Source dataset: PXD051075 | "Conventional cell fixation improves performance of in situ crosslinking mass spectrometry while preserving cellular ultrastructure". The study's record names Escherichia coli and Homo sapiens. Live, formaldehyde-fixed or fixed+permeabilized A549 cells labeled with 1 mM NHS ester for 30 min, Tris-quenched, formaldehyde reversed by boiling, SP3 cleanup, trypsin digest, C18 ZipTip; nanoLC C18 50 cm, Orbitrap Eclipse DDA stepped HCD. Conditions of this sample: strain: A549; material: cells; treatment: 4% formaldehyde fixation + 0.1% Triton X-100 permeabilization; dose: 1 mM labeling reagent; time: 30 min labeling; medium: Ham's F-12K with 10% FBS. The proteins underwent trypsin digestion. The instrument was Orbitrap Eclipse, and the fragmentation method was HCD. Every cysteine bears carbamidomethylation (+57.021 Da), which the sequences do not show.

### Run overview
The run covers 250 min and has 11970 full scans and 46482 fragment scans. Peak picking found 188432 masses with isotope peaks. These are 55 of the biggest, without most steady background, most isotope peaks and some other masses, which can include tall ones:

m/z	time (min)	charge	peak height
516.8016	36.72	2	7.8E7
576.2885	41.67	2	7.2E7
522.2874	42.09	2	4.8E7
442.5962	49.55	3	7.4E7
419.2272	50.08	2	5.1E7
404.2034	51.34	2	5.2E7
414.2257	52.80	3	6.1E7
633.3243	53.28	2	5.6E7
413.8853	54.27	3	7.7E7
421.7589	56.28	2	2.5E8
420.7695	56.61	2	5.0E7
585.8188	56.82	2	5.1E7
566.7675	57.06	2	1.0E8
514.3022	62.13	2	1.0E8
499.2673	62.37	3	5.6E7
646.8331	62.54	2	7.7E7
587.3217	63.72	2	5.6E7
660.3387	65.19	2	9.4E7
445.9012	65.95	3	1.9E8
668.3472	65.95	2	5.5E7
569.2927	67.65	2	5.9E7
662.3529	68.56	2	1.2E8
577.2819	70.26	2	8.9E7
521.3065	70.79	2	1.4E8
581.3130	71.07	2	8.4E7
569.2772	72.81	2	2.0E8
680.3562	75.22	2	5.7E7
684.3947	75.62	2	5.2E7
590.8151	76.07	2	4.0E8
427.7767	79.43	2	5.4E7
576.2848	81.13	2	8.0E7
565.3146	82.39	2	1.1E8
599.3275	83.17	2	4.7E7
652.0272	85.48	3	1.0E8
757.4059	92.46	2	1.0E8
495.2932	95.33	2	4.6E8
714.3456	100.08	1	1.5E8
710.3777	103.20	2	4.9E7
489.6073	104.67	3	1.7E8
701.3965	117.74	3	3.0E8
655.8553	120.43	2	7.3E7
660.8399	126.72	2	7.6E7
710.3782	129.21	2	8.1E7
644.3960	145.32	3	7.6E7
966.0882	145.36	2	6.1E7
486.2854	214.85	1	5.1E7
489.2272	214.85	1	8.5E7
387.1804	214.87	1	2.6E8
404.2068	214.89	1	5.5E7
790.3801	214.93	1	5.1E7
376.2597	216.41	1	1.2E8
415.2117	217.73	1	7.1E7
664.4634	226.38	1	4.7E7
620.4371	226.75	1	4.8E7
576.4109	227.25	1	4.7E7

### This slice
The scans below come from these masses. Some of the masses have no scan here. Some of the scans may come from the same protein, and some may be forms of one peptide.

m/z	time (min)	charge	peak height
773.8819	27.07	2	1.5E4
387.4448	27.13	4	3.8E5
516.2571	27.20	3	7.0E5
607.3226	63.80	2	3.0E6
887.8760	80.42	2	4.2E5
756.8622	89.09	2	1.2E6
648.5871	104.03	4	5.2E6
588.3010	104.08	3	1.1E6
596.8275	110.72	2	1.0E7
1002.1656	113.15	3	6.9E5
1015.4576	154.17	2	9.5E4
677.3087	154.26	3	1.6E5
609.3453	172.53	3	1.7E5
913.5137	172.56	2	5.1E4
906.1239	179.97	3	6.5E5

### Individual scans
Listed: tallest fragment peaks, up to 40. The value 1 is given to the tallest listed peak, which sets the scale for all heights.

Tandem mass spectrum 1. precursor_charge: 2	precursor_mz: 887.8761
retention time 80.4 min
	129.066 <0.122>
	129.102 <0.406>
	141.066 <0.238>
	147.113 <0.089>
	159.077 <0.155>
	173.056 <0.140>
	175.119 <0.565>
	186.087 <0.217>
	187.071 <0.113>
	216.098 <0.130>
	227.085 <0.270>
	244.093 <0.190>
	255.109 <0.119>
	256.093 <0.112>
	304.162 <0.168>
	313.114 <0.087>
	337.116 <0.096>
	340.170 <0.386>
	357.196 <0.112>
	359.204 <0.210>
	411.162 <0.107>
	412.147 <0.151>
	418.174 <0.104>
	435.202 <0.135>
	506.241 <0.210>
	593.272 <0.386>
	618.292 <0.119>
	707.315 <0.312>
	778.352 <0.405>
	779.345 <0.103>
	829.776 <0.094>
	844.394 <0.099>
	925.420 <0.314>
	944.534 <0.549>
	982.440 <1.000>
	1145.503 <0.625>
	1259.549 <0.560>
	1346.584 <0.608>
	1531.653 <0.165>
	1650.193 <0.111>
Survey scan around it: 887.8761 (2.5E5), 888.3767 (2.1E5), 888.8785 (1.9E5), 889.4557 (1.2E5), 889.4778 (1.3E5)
Match: GN(+0.98)AGQSNYGFANSAMER, 98%
Protein: Fatty acid synthase (FASN, P49327)
Explained peaks:
	129.066 <0.122> = internal-AG
	129.102 <0.406> = none
	141.066 <0.238> = internal-SA-H2O
	147.113 <0.089> = none
	159.077 <0.155> = internal-SA
	173.056 <0.140> = b2
	175.119 <0.565> = y1
	186.087 <0.217> = internal-GQ
	187.071 <0.113> = internal-N(+0.98)A
	216.098 <0.130> = a3
	227.085 <0.270> = none
	244.093 <0.190> = b3
	255.109 <0.119> = none
	256.093 <0.112> = none
	304.162 <0.168> = y2
	313.114 <0.087> = none
	337.116 <0.096> = none
	340.170 <0.386> = none
	357.196 <0.112> = none
	359.204 <0.210> = none
	411.162 <0.107> = b5-H2O
	412.147 <0.151> = b5-NH3
	418.174 <0.104> = y3-NH3
	435.202 <0.135> = y3
	506.241 <0.210> = y4
	593.272 <0.386> = y5
	618.292 <0.119> = none
	707.315 <0.312> = y6
	778.352 <0.405> = y7
	779.345 <0.103> = none
	829.776 <0.094> = none
	844.394 <0.099> = none
	925.420 <0.314> = y8
	944.534 <0.549> = none
	982.440 <1.000> = y9
	1145.503 <0.625> = y10
	1259.549 <0.560> = y11
	1346.584 <0.608> = y12
	1531.653 <0.165> = y14
	1650.193 <0.111> = none

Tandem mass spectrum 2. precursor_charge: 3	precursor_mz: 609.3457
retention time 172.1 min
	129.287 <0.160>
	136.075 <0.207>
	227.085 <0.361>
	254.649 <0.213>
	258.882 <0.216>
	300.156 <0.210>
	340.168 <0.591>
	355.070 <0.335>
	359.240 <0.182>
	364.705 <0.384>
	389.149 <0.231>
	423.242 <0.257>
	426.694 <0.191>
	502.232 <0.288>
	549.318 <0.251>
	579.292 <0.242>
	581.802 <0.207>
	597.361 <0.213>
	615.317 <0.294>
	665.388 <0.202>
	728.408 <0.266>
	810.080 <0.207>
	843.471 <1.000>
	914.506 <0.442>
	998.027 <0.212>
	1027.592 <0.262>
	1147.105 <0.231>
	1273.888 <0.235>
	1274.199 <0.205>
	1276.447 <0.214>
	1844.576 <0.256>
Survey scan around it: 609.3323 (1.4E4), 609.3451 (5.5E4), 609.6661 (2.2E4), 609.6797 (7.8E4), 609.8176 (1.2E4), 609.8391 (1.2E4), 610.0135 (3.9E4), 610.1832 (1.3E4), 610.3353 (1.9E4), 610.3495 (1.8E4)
Match: MADAIILAIAGGQELLAR, 90%
Protein: Protein transport protein Sec31A (SEC31A, O94979)
Explained peaks:
	129.287 <0.160> = none
	136.075 <0.207> = none
	227.085 <0.361> = none
	254.649 <0.213> = none
	258.882 <0.216> = none
	300.156 <0.210> = internal-DAI
	340.168 <0.591> = none
	355.070 <0.335> = none
	359.240 <0.182> = y3
	364.705 <0.384> = none
	389.149 <0.231> = b4
	423.242 <0.257> = none
	426.694 <0.191> = none
	502.232 <0.288> = b5
	549.318 <0.251> = none
	579.292 <0.242> = none
	581.802 <0.207> = none
	597.361 <0.213> = y12-H2O^2
	615.317 <0.294> = b6
	665.388 <0.202> = none
	728.408 <0.266> = b7
	810.080 <0.207> = none
	843.471 <1.000> = y8
	914.506 <0.442> = y9
	998.027 <0.212> = none
	1027.592 <0.262> = y10
	1147.105 <0.231> = none
	1273.888 <0.235> = none
	1274.199 <0.205> = none
	1276.447 <0.214> = none
	1844.576 <0.256> = none

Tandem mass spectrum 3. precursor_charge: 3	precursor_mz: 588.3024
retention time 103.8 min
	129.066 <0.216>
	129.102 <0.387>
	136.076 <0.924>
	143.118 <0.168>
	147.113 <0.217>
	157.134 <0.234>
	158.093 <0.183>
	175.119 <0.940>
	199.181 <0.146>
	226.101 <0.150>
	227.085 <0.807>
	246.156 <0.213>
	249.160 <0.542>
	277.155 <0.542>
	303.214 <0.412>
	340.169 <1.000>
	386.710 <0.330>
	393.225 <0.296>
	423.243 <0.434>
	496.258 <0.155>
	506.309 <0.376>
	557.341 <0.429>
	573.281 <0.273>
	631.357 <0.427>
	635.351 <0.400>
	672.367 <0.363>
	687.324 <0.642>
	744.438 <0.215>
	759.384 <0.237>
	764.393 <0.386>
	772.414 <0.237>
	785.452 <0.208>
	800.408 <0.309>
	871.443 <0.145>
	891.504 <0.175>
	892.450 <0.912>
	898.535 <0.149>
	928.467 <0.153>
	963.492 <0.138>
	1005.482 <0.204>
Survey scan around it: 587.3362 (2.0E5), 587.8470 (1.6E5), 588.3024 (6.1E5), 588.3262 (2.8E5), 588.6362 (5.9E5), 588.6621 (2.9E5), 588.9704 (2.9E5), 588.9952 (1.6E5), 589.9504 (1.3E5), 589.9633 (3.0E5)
Match: MAVRN(+0.98)NLAGAEELFAR, 85%; alternatively MAVRNN(+0.98)LAGAEELFAR, 10%
Too few site-determining ions to place the modification firmly.
Protein: Clathrin heavy chain 1 (CLTC, Q00610)
Explained peaks (top candidate):
	129.066 <0.216> = none
	129.102 <0.387> = none
	136.076 <0.924> = none
	143.118 <0.168> = none
	147.113 <0.217> = none
	157.134 <0.234> = none
	158.093 <0.183> = y1-NH3
	175.119 <0.940> = y1
	199.181 <0.146> = none
	226.101 <0.150> = none
	227.085 <0.807> = none
	246.156 <0.213> = y2
	249.160 <0.542> = none
	277.155 <0.542> = none
	303.214 <0.412> = none
	340.169 <1.000> = none
	386.710 <0.330> = none
	393.225 <0.296> = y3
	423.243 <0.434> = none
	496.258 <0.155> = none
	506.309 <0.376> = y4
	557.341 <0.429> = none
	573.281 <0.273> = b5
	631.357 <0.427> = none
	635.351 <0.400> = y5
	672.367 <0.363> = none
	687.324 <0.642> = b6
	744.438 <0.215> = none
	759.384 <0.237> = none
	764.393 <0.386> = y6
	772.414 <0.237> = a7
	785.452 <0.208> = none
	800.408 <0.309> = b7
	871.443 <0.145> = b8
	891.504 <0.175> = none
	892.450 <0.912> = y8
	898.535 <0.149> = none
	928.467 <0.153> = b9
	963.492 <0.138> = y9
	1005.482 <0.204> = none

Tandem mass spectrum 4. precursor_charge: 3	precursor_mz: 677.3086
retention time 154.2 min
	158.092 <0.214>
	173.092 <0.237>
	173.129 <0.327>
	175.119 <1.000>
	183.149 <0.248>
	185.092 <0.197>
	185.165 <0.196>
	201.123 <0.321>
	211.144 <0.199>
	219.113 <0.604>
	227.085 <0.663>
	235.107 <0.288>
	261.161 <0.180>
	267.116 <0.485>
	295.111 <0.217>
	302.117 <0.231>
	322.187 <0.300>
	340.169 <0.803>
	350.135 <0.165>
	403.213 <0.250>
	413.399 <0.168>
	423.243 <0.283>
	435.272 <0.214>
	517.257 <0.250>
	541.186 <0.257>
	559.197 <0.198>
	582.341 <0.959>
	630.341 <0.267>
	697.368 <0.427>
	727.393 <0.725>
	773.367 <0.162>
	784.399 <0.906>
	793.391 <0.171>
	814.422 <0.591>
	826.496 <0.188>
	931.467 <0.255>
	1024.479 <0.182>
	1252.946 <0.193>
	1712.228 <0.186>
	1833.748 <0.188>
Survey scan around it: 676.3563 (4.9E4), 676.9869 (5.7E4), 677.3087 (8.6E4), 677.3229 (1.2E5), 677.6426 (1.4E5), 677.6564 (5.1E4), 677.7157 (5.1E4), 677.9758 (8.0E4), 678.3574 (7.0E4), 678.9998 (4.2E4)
Match: YMTQFADQNFSDFLFR, 99%
Protein: Nuclear pore complex protein Nup133 (NUP133, Q8WUM0)
Explained peaks:
	158.092 <0.214> = y1-NH3
	173.092 <0.237> = none
	173.129 <0.327> = none
	175.119 <1.000> = y1
	183.149 <0.248> = none
	185.092 <0.197> = none
	185.165 <0.196> = none
	201.123 <0.321> = none
	211.144 <0.199> = none
	219.113 <0.604> = none
	227.085 <0.663> = none
	235.107 <0.288> = none
	261.161 <0.180> = none
	267.116 <0.485> = a2
	295.111 <0.217> = b2
	302.117 <0.231> = none
	322.187 <0.300> = y2
	340.169 <0.803> = none
	350.135 <0.165> = internal-FSD
	403.213 <0.250> = none
	413.399 <0.168> = none
	423.243 <0.283> = none
	435.272 <0.214> = y3
	517.257 <0.250> = none
	541.186 <0.257> = none
	559.197 <0.198> = none
	582.341 <0.959> = y4
	630.341 <0.267> = none
	697.368 <0.427> = y5
	727.393 <0.725> = none
	773.367 <0.162> = none
	784.399 <0.906> = y6
	793.391 <0.171> = none
	814.422 <0.591> = none
	826.496 <0.188> = none
	931.467 <0.255> = y7
	1024.479 <0.182> = none
	1252.946 <0.193> = none
	1712.228 <0.186> = none
	1833.748 <0.188> = none
Likely also present: ATENDIYNFFSPLNPMR [z=3] - b2 173.092, y3 403.213, y4 517.257, y5 630.341, y6 727.393, y7 814.422

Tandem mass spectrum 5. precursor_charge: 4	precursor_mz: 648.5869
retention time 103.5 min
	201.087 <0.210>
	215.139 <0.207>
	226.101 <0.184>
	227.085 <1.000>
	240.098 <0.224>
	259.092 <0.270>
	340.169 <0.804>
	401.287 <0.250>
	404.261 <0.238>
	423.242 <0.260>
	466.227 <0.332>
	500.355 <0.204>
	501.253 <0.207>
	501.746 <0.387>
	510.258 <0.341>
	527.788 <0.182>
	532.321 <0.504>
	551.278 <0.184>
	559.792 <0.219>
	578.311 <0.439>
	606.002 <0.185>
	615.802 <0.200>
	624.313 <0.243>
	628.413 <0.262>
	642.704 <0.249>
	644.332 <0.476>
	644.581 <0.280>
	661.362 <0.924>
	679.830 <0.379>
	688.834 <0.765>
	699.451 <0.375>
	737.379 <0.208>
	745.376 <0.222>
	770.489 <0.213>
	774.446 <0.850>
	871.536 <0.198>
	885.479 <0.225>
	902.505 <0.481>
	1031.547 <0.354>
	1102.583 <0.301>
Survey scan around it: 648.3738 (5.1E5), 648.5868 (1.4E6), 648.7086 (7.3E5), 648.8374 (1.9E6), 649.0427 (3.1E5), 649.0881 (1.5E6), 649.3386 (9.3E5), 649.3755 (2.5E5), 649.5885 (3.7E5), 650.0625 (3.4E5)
Match: no confident match

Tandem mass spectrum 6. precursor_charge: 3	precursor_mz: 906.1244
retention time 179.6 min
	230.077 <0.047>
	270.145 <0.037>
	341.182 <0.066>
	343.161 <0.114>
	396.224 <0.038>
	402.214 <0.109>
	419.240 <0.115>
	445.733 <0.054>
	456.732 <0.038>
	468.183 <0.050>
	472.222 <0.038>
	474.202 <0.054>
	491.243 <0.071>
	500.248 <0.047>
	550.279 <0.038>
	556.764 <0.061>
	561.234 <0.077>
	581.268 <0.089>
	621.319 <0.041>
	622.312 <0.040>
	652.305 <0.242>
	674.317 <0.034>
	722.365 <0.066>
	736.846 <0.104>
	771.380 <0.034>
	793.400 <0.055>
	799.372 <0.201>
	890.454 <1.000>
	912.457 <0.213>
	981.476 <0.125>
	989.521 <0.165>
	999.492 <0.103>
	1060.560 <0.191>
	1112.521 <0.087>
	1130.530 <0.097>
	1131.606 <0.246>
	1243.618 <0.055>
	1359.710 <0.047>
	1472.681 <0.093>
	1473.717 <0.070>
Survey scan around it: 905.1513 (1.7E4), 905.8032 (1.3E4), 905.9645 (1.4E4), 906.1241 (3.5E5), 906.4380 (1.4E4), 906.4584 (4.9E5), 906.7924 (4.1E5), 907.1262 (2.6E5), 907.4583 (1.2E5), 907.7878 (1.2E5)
Match: HSQDLAFLSMLNDIAAVPATAMPFR, 99%
Protein: Fatty acid synthase (FASN, P49327)
Explained peaks:
	230.077 <0.047> = internal-ND
	270.145 <0.037> = internal-PAT
	341.182 <0.066> = internal-PATA
	343.161 <0.114> = internal-LND
	396.224 <0.038> = none
	402.214 <0.109> = y3-NH3
	419.240 <0.115> = y3
	445.733 <0.054> = y8^2
	456.732 <0.038> = b8^2
	468.183 <0.050> = b4
	472.222 <0.038> = internal-PATAM
	474.202 <0.054> = internal-MLND
	491.243 <0.071> = b9-H2O^2
	500.248 <0.047> = b9^2
	550.279 <0.038> = y4
	556.764 <0.061> = b10-H2O^2
	561.234 <0.077> = none
	581.268 <0.089> = b5
	621.319 <0.041> = y5
	622.312 <0.040> = b11^2
	652.305 <0.242> = b6
	674.317 <0.034> = none
	722.365 <0.066> = y6
	736.846 <0.104> = b13^2
	771.380 <0.034> = a7
	793.400 <0.055> = y7
	799.372 <0.201> = b7
	890.454 <1.000> = y8
	912.457 <0.213> = b8
	981.476 <0.125> = b9-H2O
	989.521 <0.165> = y9
	999.492 <0.103> = b9
	1060.560 <0.191> = y10
	1112.521 <0.087> = b10-H2O
	1130.530 <0.097> = b10
	1131.606 <0.246> = y11
	1243.618 <0.055> = b11
	1359.710 <0.047> = y13
	1472.681 <0.093> = b13
	1473.717 <0.070> = none

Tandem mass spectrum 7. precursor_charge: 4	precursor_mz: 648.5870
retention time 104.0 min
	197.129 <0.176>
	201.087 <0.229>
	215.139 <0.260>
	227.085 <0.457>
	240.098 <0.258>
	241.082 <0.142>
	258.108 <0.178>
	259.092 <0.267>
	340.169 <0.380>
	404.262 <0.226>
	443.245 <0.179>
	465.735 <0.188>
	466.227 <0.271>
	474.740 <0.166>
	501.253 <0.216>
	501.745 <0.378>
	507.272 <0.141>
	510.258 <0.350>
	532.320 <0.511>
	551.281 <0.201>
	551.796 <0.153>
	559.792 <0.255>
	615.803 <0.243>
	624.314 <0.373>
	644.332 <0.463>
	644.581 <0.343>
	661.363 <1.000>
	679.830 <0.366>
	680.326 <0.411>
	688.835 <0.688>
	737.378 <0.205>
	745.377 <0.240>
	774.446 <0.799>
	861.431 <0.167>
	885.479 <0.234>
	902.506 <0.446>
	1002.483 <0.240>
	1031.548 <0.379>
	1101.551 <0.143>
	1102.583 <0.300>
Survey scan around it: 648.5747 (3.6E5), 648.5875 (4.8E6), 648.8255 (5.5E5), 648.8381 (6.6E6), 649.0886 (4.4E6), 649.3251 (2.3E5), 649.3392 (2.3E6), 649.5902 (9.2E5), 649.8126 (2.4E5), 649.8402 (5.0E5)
Match: EELIDKKTESAVSQMQ(+0.98)SVIELGR, 15%; alternatively EELIDKKTESAVSQMQSVIELGR(+0.98), 15%; alternatively none of these, 70%
Too few site-determining ions to place the modification firmly.
Protein: Isoleucine--tRNA ligase, cytoplasmic (IARS1, P41252), if the peptide is right
Explained peaks (top candidate):
	197.129 <0.176> = none
	201.087 <0.229> = none
	215.139 <0.260> = none
	227.085 <0.457> = none
	240.098 <0.258> = none
	241.082 <0.142> = b2-H2O
	258.108 <0.178> = none
	259.092 <0.267> = b2
	340.169 <0.380> = none
	404.262 <0.226> = none
	443.245 <0.179> = y8-NH3^2
	465.735 <0.188> = none
	466.227 <0.271> = none
	474.740 <0.166> = none
	501.253 <0.216> = none
	501.745 <0.378> = none
	507.272 <0.141> = none
	510.258 <0.350> = none
	532.320 <0.511> = none
	551.281 <0.201> = none
	551.796 <0.153> = none
	559.792 <0.255> = none
	615.803 <0.243> = y11-H2O^2
	624.314 <0.373> = none
	644.332 <0.463> = precursor-NH3^4
	644.581 <0.343> = precursor-NH3^4+i
	661.363 <1.000> = none
	679.830 <0.366> = none
	680.326 <0.411> = none
	688.835 <0.688> = none
	737.378 <0.205> = none
	745.377 <0.240> = none
	774.446 <0.799> = none
	861.431 <0.167> = none
	885.479 <0.234> = y8-NH3
	902.506 <0.446> = y8
	1002.483 <0.240> = none
	1031.548 <0.379> = none
	1101.551 <0.143> = none
	1102.583 <0.300> = none

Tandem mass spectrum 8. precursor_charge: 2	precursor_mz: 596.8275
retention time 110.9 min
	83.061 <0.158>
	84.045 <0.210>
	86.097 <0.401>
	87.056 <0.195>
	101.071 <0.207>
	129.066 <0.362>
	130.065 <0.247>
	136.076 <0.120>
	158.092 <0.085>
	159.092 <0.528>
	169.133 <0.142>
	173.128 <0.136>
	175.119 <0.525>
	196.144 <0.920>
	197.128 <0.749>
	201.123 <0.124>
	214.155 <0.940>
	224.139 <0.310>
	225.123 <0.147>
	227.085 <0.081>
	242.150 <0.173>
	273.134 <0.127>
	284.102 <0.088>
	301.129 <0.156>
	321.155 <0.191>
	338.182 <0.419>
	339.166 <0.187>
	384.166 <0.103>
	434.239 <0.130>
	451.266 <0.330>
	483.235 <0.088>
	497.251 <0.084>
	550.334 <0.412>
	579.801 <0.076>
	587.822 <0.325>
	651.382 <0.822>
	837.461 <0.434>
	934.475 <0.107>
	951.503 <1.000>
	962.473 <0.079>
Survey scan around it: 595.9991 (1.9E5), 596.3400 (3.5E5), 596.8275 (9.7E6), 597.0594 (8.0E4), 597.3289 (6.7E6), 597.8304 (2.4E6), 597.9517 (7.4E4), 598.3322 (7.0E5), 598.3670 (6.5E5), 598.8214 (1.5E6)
Match: QINWTVLYR, 99%
Protein: Large ribosomal subunit protein eL24 (RPL24, P83731)
Explained peaks:
	83.061 <0.158> = none
	84.045 <0.210> = immonium Q-NH3
	86.097 <0.401> = immonium L/I
	87.056 <0.195> = immonium N
	101.071 <0.207> = a1
	129.066 <0.362> = none
	130.065 <0.247> = none
	136.076 <0.120> = immonium Y
	158.092 <0.085> = y1-NH3
	159.092 <0.528> = immonium W
	169.133 <0.142> = none
	173.128 <0.136> = internal-TV-CO
	175.119 <0.525> = y1
	196.144 <0.920> = none
	197.128 <0.749> = none
	201.123 <0.124> = internal-TV
	214.155 <0.940> = a2
	224.139 <0.310> = b2-H2O
	225.123 <0.147> = b2-NH3
	227.085 <0.081> = none
	242.150 <0.173> = b2
	273.134 <0.127> = internal-NW-CO
	284.102 <0.088> = none
	301.129 <0.156> = internal-NW
	321.155 <0.191> = y2-NH3
	338.182 <0.419> = y2
	339.166 <0.187> = b3-NH3
	384.166 <0.103> = none
	434.239 <0.130> = y3-NH3
	451.266 <0.330> = y3
	483.235 <0.088> = none
	497.251 <0.084> = none
	550.334 <0.412> = y4
	579.801 <0.076> = none
	587.822 <0.325> = precursor-H2O^2
	651.382 <0.822> = y5
	837.461 <0.434> = y6
	934.475 <0.107> = y7-NH3
	951.503 <1.000> = y7
	962.473 <0.079> = none

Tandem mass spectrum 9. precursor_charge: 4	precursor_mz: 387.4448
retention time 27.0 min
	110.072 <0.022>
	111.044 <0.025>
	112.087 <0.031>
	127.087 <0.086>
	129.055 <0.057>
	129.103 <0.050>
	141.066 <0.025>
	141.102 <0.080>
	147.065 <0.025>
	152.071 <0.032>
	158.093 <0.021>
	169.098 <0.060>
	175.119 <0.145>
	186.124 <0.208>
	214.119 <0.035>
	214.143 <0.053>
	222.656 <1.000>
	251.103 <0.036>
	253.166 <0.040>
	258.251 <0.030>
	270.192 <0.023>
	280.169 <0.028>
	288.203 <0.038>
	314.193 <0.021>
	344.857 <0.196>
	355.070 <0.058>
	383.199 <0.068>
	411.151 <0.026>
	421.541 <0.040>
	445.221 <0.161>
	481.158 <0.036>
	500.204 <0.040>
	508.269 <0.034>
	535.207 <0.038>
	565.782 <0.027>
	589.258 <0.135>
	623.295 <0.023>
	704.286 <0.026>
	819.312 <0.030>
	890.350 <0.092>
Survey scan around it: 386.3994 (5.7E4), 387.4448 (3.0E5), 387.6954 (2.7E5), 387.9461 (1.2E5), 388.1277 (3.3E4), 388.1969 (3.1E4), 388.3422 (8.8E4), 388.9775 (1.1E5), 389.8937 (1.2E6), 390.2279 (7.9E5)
Match: NVADDTRSEDLRR, 99%
Protein: Serine/arginine-rich splicing factor 10 (SRSF10, O75494)
Explained peaks:
	110.072 <0.022> = none
	111.044 <0.025> = none
	112.087 <0.031> = immonium R-NH3
	127.087 <0.086> = none
	129.055 <0.057> = none
	129.103 <0.050> = none
	141.066 <0.025> = none
	141.102 <0.080> = none
	147.065 <0.025> = none
	152.071 <0.032> = none
	158.093 <0.021> = y1-NH3
	169.098 <0.060> = none
	175.119 <0.145> = y1
	186.124 <0.208> = a2
	214.119 <0.035> = b2
	214.143 <0.053> = y3-NH3^2
	222.656 <1.000> = y3^2
	251.103 <0.036> = none
	253.166 <0.040> = none
	258.251 <0.030> = none
	270.192 <0.023> = internal-LR
	280.169 <0.028> = y4^2
	288.203 <0.038> = none
	314.193 <0.021> = y2-NH3
	344.857 <0.196> = y8^3
	355.070 <0.058> = none
	383.199 <0.068> = y9^3
	411.151 <0.026> = none
	421.541 <0.040> = y10^3
	445.221 <0.161> = y11^3
	481.158 <0.036> = none
	500.204 <0.040> = none
	508.269 <0.034> = y8-NH3^2
	535.207 <0.038> = none
	565.782 <0.027> = y9-NH3^2
	589.258 <0.135> = none
	623.295 <0.023> = y10-NH3^2
	704.286 <0.026> = none
	819.312 <0.030> = none
	890.350 <0.092> = none

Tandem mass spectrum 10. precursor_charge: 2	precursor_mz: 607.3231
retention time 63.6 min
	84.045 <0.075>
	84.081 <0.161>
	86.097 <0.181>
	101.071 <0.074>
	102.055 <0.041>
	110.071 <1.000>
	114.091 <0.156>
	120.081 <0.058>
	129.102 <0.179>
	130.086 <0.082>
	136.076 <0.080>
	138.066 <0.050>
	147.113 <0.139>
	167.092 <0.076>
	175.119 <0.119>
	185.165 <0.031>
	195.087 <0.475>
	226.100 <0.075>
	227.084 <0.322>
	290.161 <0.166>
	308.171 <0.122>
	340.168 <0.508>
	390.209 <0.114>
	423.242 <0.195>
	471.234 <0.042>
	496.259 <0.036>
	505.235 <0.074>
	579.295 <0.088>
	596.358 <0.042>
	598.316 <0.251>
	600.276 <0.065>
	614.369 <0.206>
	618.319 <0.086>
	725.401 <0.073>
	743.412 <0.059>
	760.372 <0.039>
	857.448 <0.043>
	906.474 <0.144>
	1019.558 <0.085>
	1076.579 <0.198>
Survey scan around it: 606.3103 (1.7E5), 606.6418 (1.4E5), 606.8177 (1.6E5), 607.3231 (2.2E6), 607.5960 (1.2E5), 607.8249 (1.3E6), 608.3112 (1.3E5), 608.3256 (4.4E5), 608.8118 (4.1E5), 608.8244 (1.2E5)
Match: no peptide assigned

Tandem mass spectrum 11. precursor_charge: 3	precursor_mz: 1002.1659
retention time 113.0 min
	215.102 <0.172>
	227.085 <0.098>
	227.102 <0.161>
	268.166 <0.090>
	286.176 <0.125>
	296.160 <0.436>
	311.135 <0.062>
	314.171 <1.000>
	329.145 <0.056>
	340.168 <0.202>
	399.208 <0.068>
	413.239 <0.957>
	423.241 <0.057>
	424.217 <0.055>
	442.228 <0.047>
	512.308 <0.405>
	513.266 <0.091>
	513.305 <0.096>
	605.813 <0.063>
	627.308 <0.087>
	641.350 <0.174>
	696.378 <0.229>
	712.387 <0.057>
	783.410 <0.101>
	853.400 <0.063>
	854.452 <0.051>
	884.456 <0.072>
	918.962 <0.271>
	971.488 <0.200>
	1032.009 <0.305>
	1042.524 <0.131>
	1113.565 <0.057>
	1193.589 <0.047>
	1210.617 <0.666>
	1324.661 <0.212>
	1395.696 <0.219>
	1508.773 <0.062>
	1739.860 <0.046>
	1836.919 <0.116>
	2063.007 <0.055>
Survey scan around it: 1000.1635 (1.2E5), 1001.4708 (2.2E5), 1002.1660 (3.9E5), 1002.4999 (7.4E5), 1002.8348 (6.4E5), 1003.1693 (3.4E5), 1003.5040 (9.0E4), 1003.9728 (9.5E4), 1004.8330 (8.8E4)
Match: (+42.01)-ATVVVEATEPEPSGSIANPAASTSPSLSHR, 99%
Protein: Microtubule-associated protein 1B (MAP1B, P46821)
Explained peaks:
	215.102 <0.172> = b2
	227.085 <0.098> = none
	227.102 <0.161> = internal-EP
	268.166 <0.090> = none
	286.176 <0.125> = a3
	296.160 <0.436> = b3-H2O
	311.135 <0.062> = none
	314.171 <1.000> = b3
	329.145 <0.056> = internal-PSGS
	340.168 <0.202> = none
	399.208 <0.068> = y3
	413.239 <0.957> = b4
	423.241 <0.057> = none
	424.217 <0.055> = none
	442.228 <0.047> = internal-PSGSI
	512.308 <0.405> = b5
	513.266 <0.091> = internal-PSGSIA
	513.305 <0.096> = none
	605.813 <0.063> = y12^2
	627.308 <0.087> = none
	641.350 <0.174> = b6
	696.378 <0.229> = y6
	712.387 <0.057> = b7
	783.410 <0.101> = y7
	853.400 <0.063> = none
	854.452 <0.051> = none
	884.456 <0.072> = y8
	918.962 <0.271> = y19^2
	971.488 <0.200> = y9
	1032.009 <0.305> = y21^2
	1042.524 <0.131> = y10
	1113.565 <0.057> = y11
	1193.589 <0.047> = y12-NH3
	1210.617 <0.666> = y12
	1324.661 <0.212> = y13
	1395.696 <0.219> = y14
	1508.773 <0.062> = y15
	1739.860 <0.046> = y18
	1836.919 <0.116> = y19
	2063.007 <0.055> = y21

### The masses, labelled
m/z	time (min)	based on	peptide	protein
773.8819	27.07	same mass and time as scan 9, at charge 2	NVADDTRSEDLRR	SRSF10
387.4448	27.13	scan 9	NVADDTRSEDLRR	SRSF10
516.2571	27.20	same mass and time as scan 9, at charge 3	NVADDTRSEDLRR	SRSF10
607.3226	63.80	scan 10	unknown	-
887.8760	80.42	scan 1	GN(+0.98)AGQSNYGFANSAMER	FASN
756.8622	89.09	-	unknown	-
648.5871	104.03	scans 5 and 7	EELIDKKTESAVSQMQ(+0.98)SVIELGR (only a guess)	IARS1, if the peptide is right
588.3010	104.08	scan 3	MAVRN(+0.98)NLAGAEELFAR (site uncertain)	CLTC
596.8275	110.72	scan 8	QINWTVLYR	RPL24
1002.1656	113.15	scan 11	(+42.01)-ATVVVEATEPEPSGSIANPAASTSPSLSHR	MAP1B
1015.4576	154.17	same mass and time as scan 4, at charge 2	YMTQFADQNFSDFLFR	NUP133
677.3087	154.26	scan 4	YMTQFADQNFSDFLFR	NUP133
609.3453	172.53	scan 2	MADAIILAIAGGQELLAR	SEC31A
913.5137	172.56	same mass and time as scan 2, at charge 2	MADAIILAIAGGQELLAR	SEC31A
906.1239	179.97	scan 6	HSQDLAFLSMLNDIAAVPATAMPFR	FASN

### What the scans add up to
- Scans 1 and 6: 2 peptides of Fatty acid synthase (FASN, P49327). These scans cover residues 444-468 and 2027-2043 of its 2511 residues.